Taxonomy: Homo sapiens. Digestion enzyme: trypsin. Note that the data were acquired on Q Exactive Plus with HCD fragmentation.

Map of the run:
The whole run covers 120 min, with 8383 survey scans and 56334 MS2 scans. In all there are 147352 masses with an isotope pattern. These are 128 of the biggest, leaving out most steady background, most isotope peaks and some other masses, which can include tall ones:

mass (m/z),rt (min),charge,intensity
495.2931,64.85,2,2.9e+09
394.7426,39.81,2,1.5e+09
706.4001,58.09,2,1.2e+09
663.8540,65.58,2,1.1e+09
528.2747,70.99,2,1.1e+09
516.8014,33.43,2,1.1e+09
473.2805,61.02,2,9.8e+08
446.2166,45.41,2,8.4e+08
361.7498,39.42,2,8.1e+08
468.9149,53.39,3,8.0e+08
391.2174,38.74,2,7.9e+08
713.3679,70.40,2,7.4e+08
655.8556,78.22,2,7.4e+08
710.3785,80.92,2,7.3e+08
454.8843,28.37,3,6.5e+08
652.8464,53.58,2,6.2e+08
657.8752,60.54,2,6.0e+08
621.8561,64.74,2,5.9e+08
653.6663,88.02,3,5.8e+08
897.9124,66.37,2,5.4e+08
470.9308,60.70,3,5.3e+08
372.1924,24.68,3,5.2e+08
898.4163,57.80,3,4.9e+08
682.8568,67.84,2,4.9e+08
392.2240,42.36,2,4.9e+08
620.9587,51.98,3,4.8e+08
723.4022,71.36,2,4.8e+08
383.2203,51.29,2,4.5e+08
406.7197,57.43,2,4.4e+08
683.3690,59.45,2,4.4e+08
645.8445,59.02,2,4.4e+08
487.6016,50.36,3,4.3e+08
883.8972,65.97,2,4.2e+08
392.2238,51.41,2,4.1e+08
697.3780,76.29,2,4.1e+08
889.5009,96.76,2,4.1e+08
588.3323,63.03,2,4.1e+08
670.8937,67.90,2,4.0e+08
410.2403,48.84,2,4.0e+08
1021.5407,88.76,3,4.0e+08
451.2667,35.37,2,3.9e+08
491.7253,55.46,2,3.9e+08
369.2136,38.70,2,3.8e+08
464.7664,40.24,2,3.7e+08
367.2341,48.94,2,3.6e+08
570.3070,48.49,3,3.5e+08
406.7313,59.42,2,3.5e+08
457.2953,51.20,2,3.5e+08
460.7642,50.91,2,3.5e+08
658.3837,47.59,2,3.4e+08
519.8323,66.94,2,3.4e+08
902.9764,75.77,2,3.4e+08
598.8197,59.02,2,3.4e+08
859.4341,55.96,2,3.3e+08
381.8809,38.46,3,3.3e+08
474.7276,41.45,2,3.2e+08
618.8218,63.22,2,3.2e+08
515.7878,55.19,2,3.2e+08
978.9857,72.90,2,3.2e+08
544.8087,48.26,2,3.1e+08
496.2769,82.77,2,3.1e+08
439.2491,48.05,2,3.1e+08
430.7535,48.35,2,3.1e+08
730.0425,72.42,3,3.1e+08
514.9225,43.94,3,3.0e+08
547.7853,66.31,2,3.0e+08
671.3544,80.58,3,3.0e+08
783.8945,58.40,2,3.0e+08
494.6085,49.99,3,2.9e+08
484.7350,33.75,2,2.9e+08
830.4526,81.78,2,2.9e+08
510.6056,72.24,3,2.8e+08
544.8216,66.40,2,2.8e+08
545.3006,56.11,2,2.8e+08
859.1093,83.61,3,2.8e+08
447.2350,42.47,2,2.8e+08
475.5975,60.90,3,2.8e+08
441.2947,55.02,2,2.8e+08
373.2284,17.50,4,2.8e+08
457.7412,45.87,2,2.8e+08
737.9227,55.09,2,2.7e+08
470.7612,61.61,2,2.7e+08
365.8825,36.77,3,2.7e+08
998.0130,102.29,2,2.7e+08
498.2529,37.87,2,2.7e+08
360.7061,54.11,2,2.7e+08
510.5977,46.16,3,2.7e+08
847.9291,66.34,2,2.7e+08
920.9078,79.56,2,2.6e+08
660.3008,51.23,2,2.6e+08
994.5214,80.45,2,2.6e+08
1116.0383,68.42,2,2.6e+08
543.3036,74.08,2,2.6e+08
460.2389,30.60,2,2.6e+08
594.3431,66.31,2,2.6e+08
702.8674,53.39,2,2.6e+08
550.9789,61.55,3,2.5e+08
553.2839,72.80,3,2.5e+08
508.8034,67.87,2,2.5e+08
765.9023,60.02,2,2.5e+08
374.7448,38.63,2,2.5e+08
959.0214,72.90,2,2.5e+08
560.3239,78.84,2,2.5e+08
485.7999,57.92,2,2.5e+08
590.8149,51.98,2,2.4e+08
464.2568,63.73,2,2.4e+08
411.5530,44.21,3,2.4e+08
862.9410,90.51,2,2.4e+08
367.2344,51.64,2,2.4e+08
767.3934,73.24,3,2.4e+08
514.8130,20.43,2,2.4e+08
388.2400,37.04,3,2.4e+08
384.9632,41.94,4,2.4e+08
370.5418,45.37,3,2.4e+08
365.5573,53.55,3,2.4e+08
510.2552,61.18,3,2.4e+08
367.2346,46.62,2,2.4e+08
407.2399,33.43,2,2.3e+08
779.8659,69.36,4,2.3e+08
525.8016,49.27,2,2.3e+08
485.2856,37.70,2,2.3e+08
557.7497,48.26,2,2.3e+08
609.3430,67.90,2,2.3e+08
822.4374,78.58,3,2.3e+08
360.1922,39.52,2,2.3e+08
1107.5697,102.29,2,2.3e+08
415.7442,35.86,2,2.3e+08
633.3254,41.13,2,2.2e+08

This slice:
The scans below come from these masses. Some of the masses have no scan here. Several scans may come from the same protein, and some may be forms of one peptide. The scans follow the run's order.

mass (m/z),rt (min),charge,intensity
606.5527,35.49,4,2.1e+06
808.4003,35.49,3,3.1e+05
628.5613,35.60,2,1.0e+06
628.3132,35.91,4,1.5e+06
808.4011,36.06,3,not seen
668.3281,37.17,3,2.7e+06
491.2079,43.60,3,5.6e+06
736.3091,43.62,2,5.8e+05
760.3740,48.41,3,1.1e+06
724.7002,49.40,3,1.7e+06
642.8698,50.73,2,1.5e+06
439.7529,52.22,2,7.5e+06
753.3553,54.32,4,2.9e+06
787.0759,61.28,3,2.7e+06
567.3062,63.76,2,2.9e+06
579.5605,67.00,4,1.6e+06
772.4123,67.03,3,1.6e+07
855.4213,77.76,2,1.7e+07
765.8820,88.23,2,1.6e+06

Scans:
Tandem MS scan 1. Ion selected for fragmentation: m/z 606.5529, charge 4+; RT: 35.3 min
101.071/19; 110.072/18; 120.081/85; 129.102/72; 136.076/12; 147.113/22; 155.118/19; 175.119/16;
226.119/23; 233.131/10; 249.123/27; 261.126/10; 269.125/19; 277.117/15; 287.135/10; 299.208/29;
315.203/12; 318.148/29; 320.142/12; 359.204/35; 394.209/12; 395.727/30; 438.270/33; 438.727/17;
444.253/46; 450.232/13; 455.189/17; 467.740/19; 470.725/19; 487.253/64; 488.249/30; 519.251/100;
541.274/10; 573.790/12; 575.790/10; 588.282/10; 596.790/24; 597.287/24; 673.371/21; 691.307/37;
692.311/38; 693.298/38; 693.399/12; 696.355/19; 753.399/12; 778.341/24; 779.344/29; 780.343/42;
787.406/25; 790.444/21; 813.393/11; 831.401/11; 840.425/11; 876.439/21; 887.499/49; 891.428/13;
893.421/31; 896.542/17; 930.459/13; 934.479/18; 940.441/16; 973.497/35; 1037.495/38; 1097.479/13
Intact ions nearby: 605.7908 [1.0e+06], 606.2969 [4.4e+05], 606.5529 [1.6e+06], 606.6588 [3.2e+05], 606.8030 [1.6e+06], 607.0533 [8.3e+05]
Labelled peaks:
- 519.25: y8++
- 120.08: imm. F
- 487.25: y8-CH4SO++
- 1037.50: y8+
- 973.50: y8-CH4SO+
- 893.42: y15++
- 299.21: b3+
- 876.44: y7-CH4SO+
- 696.36: y5+
- 269.13: int(GTQ-H2O)
- 101.07: imm. Q
- 470.73: y7++
- 110.07: imm. H
- 438.73: y7-CH4SO++
- 455.19: int(PQND)
- 175.12: y1+
- 940.44: y7+
- 840.43: b8+
- 575.79: y9++
- 287.14: int(GTQ)
ID: KVAPQNDSFGTQLPPM[+15.9949]HQQQR
Assignment confidence: fairly high

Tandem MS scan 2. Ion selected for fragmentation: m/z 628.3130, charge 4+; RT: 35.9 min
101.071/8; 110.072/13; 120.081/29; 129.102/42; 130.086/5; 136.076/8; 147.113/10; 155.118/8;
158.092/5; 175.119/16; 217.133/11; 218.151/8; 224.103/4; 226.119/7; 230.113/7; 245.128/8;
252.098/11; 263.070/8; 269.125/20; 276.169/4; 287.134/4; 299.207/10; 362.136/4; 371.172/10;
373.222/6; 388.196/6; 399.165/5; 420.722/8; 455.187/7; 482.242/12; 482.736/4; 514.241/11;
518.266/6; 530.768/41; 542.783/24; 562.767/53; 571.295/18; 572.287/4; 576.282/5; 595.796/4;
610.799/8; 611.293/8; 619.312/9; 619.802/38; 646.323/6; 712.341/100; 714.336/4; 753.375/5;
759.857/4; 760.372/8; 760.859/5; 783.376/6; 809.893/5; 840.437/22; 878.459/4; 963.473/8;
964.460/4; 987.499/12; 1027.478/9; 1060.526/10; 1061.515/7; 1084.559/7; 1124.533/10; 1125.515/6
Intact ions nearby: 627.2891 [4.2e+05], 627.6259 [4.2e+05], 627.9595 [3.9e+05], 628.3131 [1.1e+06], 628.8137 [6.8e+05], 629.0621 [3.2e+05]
Labelled peaks:
- 562.77: y9++
- 530.77: y9-CH4SO++
- 120.08: imm. F
- 840.44: b8+
- 269.13: int(GTQ-H2O)
- 175.12: y1+
- 110.07: imm. H
- 482.24: y8-CH4SO++
- 987.50: b9+
- 514.24: y8++
- 1060.53: y9-CH4SO+
- 299.21: b3+
- 1124.53: y9+
- 619.31: y10++
- 1027.48: y8+
- 420.72: b8++
- 610.80: y10-NH3++
- 963.47: y8-CH4SO+
- 101.07: imm. Q
- 245.13: y2-NH3+
- 455.19: int(PQND)
- 783.38: y6+
- 646.32: y5+
- 518.27: y4+
- 158.09: y1-NH3+
- 753.38: b7+
- 287.13: int(GTQ)
ID: KVAPQNDSFGTQLPPM[+15.9949]HQQQSR
Assignment confidence: high

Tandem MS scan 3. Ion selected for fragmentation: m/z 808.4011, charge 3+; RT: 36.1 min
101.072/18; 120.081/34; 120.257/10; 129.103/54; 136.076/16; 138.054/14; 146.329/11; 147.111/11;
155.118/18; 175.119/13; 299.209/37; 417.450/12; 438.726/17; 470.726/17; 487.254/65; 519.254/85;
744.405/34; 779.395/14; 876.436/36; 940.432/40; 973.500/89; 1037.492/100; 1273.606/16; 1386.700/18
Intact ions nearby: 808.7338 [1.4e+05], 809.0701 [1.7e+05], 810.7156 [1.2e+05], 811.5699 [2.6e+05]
The same neutral mass as scan 1, at another charge. The peaks in common include scan 1's b3+, y1+, y7+, y7++, y8+ and y8++.
Labelled peaks:
- 1037.49: y8+
- 973.50: y8-CH4SO+
- 519.25: y8++
- 487.25: y8-CH4SO++
- 940.43: y7+
- 299.21: b3+
- 120.08: imm. F
- 101.07: imm. Q
- 1386.70: b13+
- 438.73: y7-CH4SO++
- 470.73: y7++
- 1273.61: b12+
- 779.40: y6-CH4SO+
- 175.12: y1+
ID: KVAPQNDSFGTQLPPM[+15.9949]HQQQR
Assignment confidence: fairly high

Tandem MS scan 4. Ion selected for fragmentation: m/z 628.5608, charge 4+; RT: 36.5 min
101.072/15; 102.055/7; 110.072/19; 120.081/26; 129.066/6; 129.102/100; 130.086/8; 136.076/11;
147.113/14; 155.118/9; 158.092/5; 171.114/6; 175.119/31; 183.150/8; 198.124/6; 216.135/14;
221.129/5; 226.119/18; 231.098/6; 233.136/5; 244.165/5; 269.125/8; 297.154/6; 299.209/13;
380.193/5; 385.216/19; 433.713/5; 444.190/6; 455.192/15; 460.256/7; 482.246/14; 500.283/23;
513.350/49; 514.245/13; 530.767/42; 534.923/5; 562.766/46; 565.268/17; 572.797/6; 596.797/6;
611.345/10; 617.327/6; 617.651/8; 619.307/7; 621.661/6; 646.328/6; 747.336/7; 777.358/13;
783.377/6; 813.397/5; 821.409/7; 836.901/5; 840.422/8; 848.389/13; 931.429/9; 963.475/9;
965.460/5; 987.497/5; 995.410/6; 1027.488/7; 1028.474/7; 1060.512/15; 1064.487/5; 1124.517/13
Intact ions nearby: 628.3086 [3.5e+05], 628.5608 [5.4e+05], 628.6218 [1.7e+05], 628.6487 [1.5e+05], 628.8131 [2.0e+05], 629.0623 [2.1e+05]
Labelled peaks:
- 562.77: y9++
- 530.77: y9-CH4SO++
- 175.12: y1+
- 120.08: imm. F
- 110.07: imm. H
- 101.07: imm. Q
- 455.19: int(PQND)
- 482.25: y8-CH4SO++
- 299.21: b3+
- 1124.52: y9+
- 514.25: y8++
- 963.48: y8-CH4SO+
- 840.42: b8+
- 619.31: y10++
- 1027.49: y8+
- 646.33: y5+
- 783.38: y6+
- 297.15: int(APQ)
- 987.50: b9+
- 158.09: y1-NH3+
ID: KVAPQNDSFGTQLPPM[+15.9949]HQQQSR selected as M+1
Assignment confidence: fairly high

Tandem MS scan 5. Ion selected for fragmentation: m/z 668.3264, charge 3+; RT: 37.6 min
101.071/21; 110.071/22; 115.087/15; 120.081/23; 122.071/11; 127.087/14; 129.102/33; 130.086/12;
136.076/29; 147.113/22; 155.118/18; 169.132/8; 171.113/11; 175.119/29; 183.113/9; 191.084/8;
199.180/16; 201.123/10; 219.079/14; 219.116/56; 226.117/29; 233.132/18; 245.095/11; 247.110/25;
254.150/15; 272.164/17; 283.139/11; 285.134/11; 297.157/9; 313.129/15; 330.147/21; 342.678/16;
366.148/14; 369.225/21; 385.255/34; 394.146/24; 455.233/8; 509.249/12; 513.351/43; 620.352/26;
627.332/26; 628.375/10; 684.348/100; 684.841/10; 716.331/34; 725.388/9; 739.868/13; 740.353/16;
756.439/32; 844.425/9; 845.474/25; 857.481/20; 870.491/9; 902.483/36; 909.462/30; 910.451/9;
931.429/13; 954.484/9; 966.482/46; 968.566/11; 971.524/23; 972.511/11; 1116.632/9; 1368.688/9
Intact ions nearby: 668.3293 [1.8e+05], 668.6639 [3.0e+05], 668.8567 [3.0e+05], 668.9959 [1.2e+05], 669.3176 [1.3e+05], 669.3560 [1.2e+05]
Labelled peaks:
- 219.12: a2+
- 513.35: y4+
- 385.26: y3+
- 756.44: y7+
- 175.12: y1+
- 627.33: y12++
- 247.11: b2+
- 394.15: b3+
- 971.52: y9+
- 101.07: imm. Q
- 330.15: b3-CH4SO+
- 857.48: y8+
- 740.35: y14-NH3++
- 366.15: a3+
- 739.87: y14-H2O++
- 283.14: int(GPQ)
- 628.38: y5+
- 684.84: y13++
- 183.11: b2-CH4SO+
- 1368.69: y13+
ID: M[+15.9949]VM[+15.9949]IQDGPQNTGADKPLR
Assignment confidence: high

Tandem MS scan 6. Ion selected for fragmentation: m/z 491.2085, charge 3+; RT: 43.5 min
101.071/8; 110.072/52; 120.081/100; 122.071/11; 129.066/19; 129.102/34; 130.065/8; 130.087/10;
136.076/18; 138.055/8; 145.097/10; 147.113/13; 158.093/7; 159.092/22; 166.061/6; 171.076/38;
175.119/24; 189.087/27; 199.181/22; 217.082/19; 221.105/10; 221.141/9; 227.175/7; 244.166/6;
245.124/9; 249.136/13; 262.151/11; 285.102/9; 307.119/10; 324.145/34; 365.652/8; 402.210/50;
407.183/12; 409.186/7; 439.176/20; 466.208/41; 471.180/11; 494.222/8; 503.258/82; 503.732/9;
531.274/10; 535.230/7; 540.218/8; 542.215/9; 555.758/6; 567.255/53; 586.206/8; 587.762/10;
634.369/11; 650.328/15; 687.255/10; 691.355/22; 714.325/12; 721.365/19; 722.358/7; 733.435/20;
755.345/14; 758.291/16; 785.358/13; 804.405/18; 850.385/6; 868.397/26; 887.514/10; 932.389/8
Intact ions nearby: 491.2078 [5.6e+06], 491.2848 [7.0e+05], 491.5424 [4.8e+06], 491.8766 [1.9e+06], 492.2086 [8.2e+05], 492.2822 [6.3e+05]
Labelled peaks:
- 120.08: imm. F
- 503.26: y5-CH4SO+
- 567.26: y5+
- 110.07: imm. H
- 402.21: y4-CH4SO+
- 466.21: y4+
- 189.09: a2+
- 868.40: y8-CH4SO+
- 175.12: y1+
- 159.09: imm. W
- 721.37: y7-CH4SO+
- 217.08: b2+
- 758.29: b6+
- 650.33: y6-CH4SO+
- 785.36: y7+
- 714.33: y6+
- 262.15: y2+
- 471.18: int(WHM[+15.9949])
- 687.26: b5+
- 542.22: int(WHM[+15.9949]A)
- 245.12: y2-NH3+
- 540.22: b4+
- 932.39: y8+
- 586.21: int(DWHM[+15.9949])
- 158.09: y1-NH3+
- 535.23: y9++
- 409.19: y3+
ID: TDWHM[+15.9949]AFTGM[+15.9949]SR
Assignment confidence: high

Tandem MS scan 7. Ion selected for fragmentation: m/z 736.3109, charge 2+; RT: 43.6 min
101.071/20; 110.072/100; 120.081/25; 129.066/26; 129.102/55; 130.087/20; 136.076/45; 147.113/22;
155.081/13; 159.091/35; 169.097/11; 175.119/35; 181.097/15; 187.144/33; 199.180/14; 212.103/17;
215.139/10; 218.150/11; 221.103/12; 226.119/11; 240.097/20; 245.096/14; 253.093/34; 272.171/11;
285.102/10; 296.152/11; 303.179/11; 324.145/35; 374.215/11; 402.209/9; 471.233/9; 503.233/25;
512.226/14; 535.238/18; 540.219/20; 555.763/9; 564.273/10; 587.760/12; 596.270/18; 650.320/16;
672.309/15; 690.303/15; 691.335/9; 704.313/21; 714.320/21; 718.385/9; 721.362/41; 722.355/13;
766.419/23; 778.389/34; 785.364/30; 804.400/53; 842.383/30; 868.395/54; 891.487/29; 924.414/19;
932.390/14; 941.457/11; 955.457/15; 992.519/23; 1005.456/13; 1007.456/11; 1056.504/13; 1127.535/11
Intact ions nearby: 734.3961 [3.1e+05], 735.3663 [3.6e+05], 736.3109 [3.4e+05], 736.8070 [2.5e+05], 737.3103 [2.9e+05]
The same neutral mass as scan 6, at another charge and at about the same time. Recurring here: scan 6's b4+, y1+, y6+, y7+, y8+ and y9++.
Labelled peaks:
- 110.07: imm. H
- 868.40: y8-CH4SO+
- 721.36: y7-CH4SO+
- 175.12: y1+
- 159.09: imm. W
- 785.36: y7+
- 120.08: imm. F
- 503.23: y9-CH4SO++
- 704.31: parent-CH4SO++
- 714.32: y6+
- 540.22: b4+
- 535.24: y9++
- 932.39: y8+
- 512.23: a4+
- 1005.46: y9-CH4SO+
- 402.21: y4-CH4SO+
ID: TDWHM[+15.9949]AFTGM[+15.9949]SR
Assignment confidence: fairly high

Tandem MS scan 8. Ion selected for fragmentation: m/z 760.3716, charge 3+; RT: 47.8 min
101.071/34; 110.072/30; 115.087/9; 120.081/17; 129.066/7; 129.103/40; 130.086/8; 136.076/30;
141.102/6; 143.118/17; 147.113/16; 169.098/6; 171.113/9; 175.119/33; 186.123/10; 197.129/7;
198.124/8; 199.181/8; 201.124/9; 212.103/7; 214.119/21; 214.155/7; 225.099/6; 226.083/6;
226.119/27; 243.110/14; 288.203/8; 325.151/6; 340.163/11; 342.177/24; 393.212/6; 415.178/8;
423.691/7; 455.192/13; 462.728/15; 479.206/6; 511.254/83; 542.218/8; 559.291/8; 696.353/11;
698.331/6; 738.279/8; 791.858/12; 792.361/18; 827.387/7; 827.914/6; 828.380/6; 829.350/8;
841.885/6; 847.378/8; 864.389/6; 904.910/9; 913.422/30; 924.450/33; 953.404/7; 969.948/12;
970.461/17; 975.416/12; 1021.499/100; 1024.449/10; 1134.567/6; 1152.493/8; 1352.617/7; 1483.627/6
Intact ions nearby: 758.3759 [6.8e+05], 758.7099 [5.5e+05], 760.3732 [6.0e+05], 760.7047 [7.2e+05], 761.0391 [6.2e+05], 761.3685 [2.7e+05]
Labelled peaks:
- 1021.50: y8+
- 511.25: y8++
- 101.07: imm. Q
- 175.12: y1+
- 924.45: y7+
- 110.07: imm. H
- 226.12: int(PQ)
- 143.12: a2+
- 120.08: imm. F
- 462.73: y7++
- 243.11: int(QN)
- 696.35: y5+
- 340.16: y5-NH3++
- 171.11: b2+
- 559.29: y4+
- 198.12: int(PQ-CO)
- 542.22: int(PQNDS)
- 827.39: y6+
- 141.10: int(AP-CO)
- 1134.57: y9+
- 827.91: y14++
- 169.10: int(AP)
ID: VAPQNDSFGTQLPPMHQQQR
Assignment confidence: fairly high

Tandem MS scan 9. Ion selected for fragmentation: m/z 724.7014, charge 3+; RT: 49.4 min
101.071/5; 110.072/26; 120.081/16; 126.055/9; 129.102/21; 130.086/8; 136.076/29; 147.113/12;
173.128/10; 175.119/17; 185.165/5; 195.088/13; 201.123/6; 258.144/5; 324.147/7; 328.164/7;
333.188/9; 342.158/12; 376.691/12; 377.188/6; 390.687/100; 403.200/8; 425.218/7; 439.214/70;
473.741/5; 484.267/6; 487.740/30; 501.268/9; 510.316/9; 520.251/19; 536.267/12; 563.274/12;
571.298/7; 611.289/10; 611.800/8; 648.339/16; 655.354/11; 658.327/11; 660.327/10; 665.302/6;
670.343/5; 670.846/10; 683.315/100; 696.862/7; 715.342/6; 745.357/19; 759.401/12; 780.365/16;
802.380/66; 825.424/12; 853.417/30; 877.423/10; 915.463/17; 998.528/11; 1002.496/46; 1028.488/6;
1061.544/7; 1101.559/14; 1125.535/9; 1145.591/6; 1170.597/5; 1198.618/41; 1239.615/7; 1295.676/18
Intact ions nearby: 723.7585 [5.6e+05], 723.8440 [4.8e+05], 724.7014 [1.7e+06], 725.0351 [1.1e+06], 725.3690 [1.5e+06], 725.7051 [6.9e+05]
Labelled peaks:
- 390.69: b6++
- 683.32: b5+
- 439.21: b7++
- 802.38: y8+
- 1002.50: y10+
- 1198.62: y12+
- 487.74: b8++
- 136.08: imm. Y
- 110.07: imm. H
- 745.36: y7+
- 520.25: b4+
- 1295.68: y13+
- 915.46: y9+
- 175.12: y1+
- 648.34: y13++
- 780.37: b6+
- 120.08: imm. F
- 1101.56: y11+
- 342.16: b5++
- 536.27: b9++
- 658.33: y6+
- 877.42: b7+
- 173.13: int(SL-CO)
- 571.30: y5+
- 696.86: y14++
- 1239.62: b11-H2O+
- 665.30: b5-H2O+
- 484.27: y4+
- 201.12: int(SL)
- 258.14: int(SLG)
- 1170.60: b10+
ID: SRFEYPPPPVSLGSSSHTAR
Assignment confidence: high

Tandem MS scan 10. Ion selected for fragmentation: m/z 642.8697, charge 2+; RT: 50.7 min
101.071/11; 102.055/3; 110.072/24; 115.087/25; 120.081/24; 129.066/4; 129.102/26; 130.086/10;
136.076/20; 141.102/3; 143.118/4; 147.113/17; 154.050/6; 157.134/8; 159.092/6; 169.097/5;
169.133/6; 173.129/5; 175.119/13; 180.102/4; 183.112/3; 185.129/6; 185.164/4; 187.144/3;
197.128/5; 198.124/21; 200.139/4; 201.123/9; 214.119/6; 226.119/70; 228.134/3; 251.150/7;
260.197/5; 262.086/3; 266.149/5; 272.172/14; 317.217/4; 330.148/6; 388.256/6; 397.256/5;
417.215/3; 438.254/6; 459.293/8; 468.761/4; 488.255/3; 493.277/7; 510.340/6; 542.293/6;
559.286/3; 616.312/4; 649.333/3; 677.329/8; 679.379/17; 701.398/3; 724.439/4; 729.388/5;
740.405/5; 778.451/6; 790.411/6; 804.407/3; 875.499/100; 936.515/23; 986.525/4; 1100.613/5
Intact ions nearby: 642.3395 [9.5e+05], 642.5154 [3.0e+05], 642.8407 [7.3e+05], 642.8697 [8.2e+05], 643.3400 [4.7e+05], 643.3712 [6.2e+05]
Labelled peaks:
- 875.50: y9+
- 129.10: y1-H2O+
- 136.08: imm. Y
- 679.38: y7+
- 147.11: y1+
- 101.07: imm. Q
- 130.09: y1-NH3+
- 157.13: a2+
- 459.29: y5+
- 388.26: y4+
- 542.29: y11-NH3++
- 778.45: y8+
- 438.25: y9++
- 185.13: b2+
- 1100.61: y11+
- 260.20: y2+
- 986.53: y10-NH3+
- 317.22: y3+
- 559.29: int(PVGYAA)
- 417.22: int(PVGY)
- 488.26: int(PVGYA)
ID: IAPQPVGYAAGLK
Assignment confidence: high

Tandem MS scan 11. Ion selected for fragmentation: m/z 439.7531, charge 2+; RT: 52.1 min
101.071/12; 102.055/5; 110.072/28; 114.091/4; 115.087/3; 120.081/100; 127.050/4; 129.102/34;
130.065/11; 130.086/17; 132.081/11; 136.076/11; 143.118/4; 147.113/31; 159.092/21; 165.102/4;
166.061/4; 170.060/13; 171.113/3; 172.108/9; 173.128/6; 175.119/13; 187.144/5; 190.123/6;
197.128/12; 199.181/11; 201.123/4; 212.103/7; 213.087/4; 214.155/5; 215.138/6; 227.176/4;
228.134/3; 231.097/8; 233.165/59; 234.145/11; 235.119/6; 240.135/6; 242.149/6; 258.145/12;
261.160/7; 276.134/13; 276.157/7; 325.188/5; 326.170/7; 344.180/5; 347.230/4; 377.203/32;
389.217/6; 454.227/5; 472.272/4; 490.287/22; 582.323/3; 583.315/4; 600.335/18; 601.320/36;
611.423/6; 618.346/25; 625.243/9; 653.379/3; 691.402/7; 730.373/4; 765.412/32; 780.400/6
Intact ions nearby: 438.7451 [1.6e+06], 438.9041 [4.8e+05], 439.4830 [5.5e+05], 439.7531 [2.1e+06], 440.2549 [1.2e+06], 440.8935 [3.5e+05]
Labelled peaks:
- 120.08: imm. F
- 233.17: a2+
- 601.32: y5-NH3+
- 129.10: y1-H2O+
- 765.41: y6+
- 377.20: y3+
- 147.11: y1+
- 618.35: y5+
- 490.29: y4+
- 600.34: y5-H2O+
- 130.09: y1-NH3+
- 276.13: int(FQ)
- 197.13: int(LT-H2O)
- 101.07: imm. Q
- 258.15: y2-H2O+
- 231.10: int(TE)
- 261.16: b2+
- 326.17: int(LTE-H2O)
- 276.16: y2+
- 215.14: int(LT)
- 389.22: b3+
- 242.15: int(QL)
- 214.16: int(QL-CO)
- 187.14: int(LT-CO)
- 344.18: int(LTE)
- 102.06: imm. E
- 472.27: y4-H2O+
- 213.09: int(TE-H2O)
ID: LFQLTEK
Assignment confidence: high

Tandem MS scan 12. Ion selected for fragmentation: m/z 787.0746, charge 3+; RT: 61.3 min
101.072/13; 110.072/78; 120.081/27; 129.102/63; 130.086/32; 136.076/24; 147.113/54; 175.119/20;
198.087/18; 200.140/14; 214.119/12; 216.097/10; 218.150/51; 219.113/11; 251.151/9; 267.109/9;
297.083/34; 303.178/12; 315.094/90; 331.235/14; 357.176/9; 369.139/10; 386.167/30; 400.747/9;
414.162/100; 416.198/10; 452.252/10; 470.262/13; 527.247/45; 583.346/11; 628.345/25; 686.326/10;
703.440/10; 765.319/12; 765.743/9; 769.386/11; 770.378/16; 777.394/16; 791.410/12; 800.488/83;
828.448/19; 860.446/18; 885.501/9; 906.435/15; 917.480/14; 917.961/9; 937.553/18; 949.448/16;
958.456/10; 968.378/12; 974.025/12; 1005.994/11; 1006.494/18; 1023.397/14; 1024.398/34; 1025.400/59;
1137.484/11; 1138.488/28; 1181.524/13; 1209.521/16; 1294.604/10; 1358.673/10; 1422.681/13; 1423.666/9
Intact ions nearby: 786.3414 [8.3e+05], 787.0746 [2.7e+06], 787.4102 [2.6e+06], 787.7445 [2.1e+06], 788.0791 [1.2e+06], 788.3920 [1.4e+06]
Labelled peaks:
- 414.16: b4+
- 315.09: b3+
- 800.49: y8+
- 110.07: imm. H
- 129.10: y1-H2O+
- 147.11: y1+
- 218.15: y2+
- 527.25: b5+
- 297.08: b3-H2O+
- 130.09: y1-NH3+
- 386.17: a4+
- 828.45: y15-CH4SO++
- 1006.49: b18-H2O++ iso1
- 860.45: y15++
- 937.55: y9+
- 777.39: b7+
- 949.45: b17-H2O++
- 906.44: b8+
- 200.14: y2-H2O+
- 331.24: y3+
- 1181.52: b10+
- 101.07: imm. Q
- 470.26: int(PTASL)
- 1422.68: b12+
- 214.12: int(NV)
- 1005.99: b18-H2O++
- 583.35: int(PTASLI)
- 1358.67: b12-CH4SO+
- 958.46: b17++
- 703.44: y7+
- 1294.60: b11+
- 400.75: y8++
- 251.15: int(LH)
- 765.74: parent-CH4SO+++
- 267.11: int(HE)
- 357.18: int(PTAS)
ID: [+27.9949]-DGNVLLHEM[+15.9949]QIQHPTASLIAK
Assignment confidence: fairly high

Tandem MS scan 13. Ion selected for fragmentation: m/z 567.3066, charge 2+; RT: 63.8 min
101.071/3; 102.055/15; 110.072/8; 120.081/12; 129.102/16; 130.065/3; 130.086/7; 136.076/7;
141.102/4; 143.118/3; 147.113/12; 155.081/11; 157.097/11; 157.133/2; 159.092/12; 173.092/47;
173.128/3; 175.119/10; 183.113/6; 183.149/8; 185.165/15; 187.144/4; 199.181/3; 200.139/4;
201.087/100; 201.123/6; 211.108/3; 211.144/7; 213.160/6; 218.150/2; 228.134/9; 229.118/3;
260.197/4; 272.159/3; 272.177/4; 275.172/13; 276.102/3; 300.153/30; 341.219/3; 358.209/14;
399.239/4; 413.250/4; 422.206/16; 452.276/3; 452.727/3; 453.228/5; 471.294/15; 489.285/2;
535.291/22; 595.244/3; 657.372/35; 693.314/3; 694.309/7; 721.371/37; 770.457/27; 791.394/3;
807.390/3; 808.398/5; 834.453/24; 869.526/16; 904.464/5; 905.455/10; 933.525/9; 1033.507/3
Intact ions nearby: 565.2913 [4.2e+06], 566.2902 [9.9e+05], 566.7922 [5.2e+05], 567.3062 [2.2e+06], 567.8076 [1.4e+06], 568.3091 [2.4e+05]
Labelled peaks:
- 201.09: b2+
- 173.09: a2+
- 721.37: y6+
- 657.37: y6-CH4SO+
- 300.15: b3+
- 770.46: y7-CH4SO+
- 834.45: y7+
- 535.29: y5+
- 422.21: y4+
- 869.53: y8-CH4SO+
- 129.10: y1-H2O+
- 185.17: int(VL-CO)
- 102.06: imm. E
- 471.29: y5-CH4SO+
- 358.21: y4-CH4SO+
- 275.17: y3+
- 147.11: y1+
- 159.09: imm. W
- 933.53: y8+
- 130.09: y1-NH3+
- 213.16: int(VL)
- 201.12: y2-NH3+
- 200.14: y2-H2O+
- 399.24: int(VLW)
- 211.11: int(EV-H2O)
- 272.16: a3+
- 276.10: int(M[+15.9949]GA)
- 229.12: int(EV)
- 218.15: y2+
ID: AEVLWLM[+15.9949]GAK
Assignment confidence: high

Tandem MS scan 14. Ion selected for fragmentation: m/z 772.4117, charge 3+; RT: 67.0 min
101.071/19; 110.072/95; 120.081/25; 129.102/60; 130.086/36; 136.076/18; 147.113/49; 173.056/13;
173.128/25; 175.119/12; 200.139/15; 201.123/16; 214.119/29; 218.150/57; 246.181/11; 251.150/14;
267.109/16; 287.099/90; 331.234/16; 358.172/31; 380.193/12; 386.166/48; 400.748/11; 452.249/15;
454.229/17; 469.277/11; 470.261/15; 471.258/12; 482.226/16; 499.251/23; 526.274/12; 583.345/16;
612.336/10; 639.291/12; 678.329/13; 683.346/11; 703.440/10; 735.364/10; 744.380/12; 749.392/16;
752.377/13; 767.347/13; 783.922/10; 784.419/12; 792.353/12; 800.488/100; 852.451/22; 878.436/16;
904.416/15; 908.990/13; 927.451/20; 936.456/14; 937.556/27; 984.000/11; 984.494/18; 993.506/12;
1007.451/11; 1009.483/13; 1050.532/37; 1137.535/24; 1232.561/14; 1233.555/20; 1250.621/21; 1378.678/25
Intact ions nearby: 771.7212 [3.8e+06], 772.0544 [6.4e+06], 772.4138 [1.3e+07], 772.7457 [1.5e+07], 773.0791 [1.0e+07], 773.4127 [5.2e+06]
Compared with scan 12, the neutral mass is about 43.99 Da lighter. Recurring here: scan 12's y1+, y2+, y3+, y7+, y8+, y8++ and y9+. Shifted by that mass, divided by the ion's charge: that scan's b10+ to 1137.54, b11+ to 1250.62, b12+ to 1378.68, b17++ to 936.46.
Labelled peaks:
- 800.49: y8+
- 110.07: imm. H
- 287.10: b3+
- 129.10: y1-H2O+
- 218.15: y2+
- 147.11: y1+
- 386.17: b4+
- 130.09: y1-NH3+
- 358.17: a4+
- 214.12: int(NV)
- 937.56: y9+
- 1378.68: b12+
- 1137.54: b10+
- 499.25: b5+
- 852.45: y15++
- 1250.62: b11+
- 927.45: b17-H2O++
- 101.07: imm. Q
- 984.49: b18-NH3++
- 583.35: int(PTASLI)
- 749.39: b7+
- 482.23: b5-NH3+
- 201.12: y2-NH3+
- 331.23: y3+
- 267.11: int(HE)
- 878.44: b8+
- 470.26: int(PTASL)
- 200.14: y2-H2O+
- 936.46: b17++
- 251.15: int(LH)
- 908.99: y16++
- 173.06: b2+
- 1009.48: b9+
- 784.42: y14++ iso1
- 380.19: int(LHE)
- 471.26: a5+
- 400.75: y8++
- 469.28: y9++
- 984.00: b18-H2O++
- 703.44: y7+
- 783.92: y14++
- 612.34: b6+
ID: DGNVLLHEMQIQHPTASLIAK
Assignment confidence: high

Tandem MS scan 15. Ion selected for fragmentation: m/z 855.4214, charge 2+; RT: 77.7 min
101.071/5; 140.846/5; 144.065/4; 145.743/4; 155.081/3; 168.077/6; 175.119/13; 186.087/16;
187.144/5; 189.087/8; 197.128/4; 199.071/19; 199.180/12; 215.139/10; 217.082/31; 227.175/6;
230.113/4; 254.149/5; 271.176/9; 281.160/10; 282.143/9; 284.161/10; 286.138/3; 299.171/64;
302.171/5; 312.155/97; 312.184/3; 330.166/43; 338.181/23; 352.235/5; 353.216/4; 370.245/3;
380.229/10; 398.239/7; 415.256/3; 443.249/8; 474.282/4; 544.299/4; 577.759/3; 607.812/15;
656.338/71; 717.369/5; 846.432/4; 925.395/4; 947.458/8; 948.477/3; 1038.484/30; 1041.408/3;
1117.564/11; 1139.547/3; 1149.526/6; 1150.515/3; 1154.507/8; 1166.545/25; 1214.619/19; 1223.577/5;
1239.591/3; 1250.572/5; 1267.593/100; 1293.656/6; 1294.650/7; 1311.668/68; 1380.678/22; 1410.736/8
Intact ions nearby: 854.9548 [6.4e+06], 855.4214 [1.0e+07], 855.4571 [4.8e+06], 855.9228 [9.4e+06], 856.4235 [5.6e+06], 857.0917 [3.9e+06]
Labelled peaks: -
ID: no peptide assigned

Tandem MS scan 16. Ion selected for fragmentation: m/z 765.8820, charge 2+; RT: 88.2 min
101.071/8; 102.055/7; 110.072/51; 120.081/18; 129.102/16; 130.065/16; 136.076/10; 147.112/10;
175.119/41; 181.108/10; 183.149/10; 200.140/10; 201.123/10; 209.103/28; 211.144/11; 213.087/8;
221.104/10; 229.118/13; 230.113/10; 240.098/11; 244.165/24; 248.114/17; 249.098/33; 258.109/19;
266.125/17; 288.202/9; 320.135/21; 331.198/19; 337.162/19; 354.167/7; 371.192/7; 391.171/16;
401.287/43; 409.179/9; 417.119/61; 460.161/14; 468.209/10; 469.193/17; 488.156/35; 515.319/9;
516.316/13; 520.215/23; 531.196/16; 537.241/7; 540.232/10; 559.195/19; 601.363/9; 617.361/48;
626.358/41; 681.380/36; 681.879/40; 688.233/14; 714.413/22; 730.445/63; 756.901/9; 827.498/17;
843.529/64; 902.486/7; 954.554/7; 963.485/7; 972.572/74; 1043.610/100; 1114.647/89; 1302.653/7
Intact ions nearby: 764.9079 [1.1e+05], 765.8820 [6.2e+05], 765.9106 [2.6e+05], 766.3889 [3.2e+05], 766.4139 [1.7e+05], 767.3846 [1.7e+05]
Labelled peaks:
- 1043.61: y9+
- 1114.65: y10+
- 972.57: y8+
- 843.53: y7+
- 730.45: y6+
- 417.12: b3+
- 110.07: imm. H
- 617.36: y5+
- 401.29: y3+
- 175.12: y1+
- 626.36: y11++
- 681.88: y12-NH3++
- 681.38: y12-H2O++
- 488.16: b4+
- 209.10: int(HA)
- 337.16: int(QHA)
- 559.20: b5+
- 266.13: int(QH)
- 531.20: a5+
- 688.23: b6+
- 460.16: a4+
- 516.32: y4+
- 229.12: int(DL)
- 201.12: int(DL-CO)
- 181.11: int(HA-CO)
- 288.20: y2+
- 101.07: imm. Q
- 102.06: imm. E
- 954.55: y8-H2O+
ID: C[+47.9847]QHAAEIITDLLR
Assignment confidence: fairly high

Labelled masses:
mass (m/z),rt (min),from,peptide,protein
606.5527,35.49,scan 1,KVAPQNDSFGTQLPPM[+15.9949]HQQQR,a variant or close relative of FUBP1
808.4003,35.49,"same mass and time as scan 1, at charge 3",KVAPQNDSFGTQLPPM[+15.9949]HQQQR,a variant or close relative of FUBP1
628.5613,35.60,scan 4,KVAPQNDSFGTQLPPM[+15.9949]HQQQSR selected as M+1,FUBP1
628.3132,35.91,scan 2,KVAPQNDSFGTQLPPM[+15.9949]HQQQSR,FUBP1
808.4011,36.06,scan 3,KVAPQNDSFGTQLPPM[+15.9949]HQQQR,a variant or close relative of FUBP1
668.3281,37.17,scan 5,M[+15.9949]VM[+15.9949]IQDGPQNTGADKPLR,FUBP1
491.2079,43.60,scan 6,TDWHM[+15.9949]AFTGM[+15.9949]SR,PRRC1
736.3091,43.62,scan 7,TDWHM[+15.9949]AFTGM[+15.9949]SR,PRRC1
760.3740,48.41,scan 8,VAPQNDSFGTQLPPMHQQQR,a variant or close relative of FUBP1
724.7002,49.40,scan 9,SRFEYPPPPVSLGSSSHTAR,IRF2BPL
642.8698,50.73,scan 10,IAPQPVGYAAGLK,PRRC1
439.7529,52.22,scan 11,LFQLTEK,UBR4
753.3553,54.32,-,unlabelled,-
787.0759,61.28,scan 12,[+27.9949]-DGNVLLHEM[+15.9949]QIQHPTASLIAK,CCT6A
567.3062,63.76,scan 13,AEVLWLM[+15.9949]GAK,PRPF6
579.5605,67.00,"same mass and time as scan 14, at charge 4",DGNVLLHEMQIQHPTASLIAK,CCT6A
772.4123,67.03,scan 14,DGNVLLHEMQIQHPTASLIAK,CCT6A
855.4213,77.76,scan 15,unlabelled,-
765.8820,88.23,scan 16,C[+47.9847]QHAAEIITDLLR,FUBP1

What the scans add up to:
- Scans 1, 2, 3, 4, 5, 8 and 16: 5 peptides of Far upstream element-binding protein 1 (FUBP1, Q96AE4) or of its close relatives.
- Scans 6, 7 and 10: 2 peptides of Protein PRRC1 (PRRC1, Q96M27). These scans cover residues 295-307 and 410-421 of its 445 residues.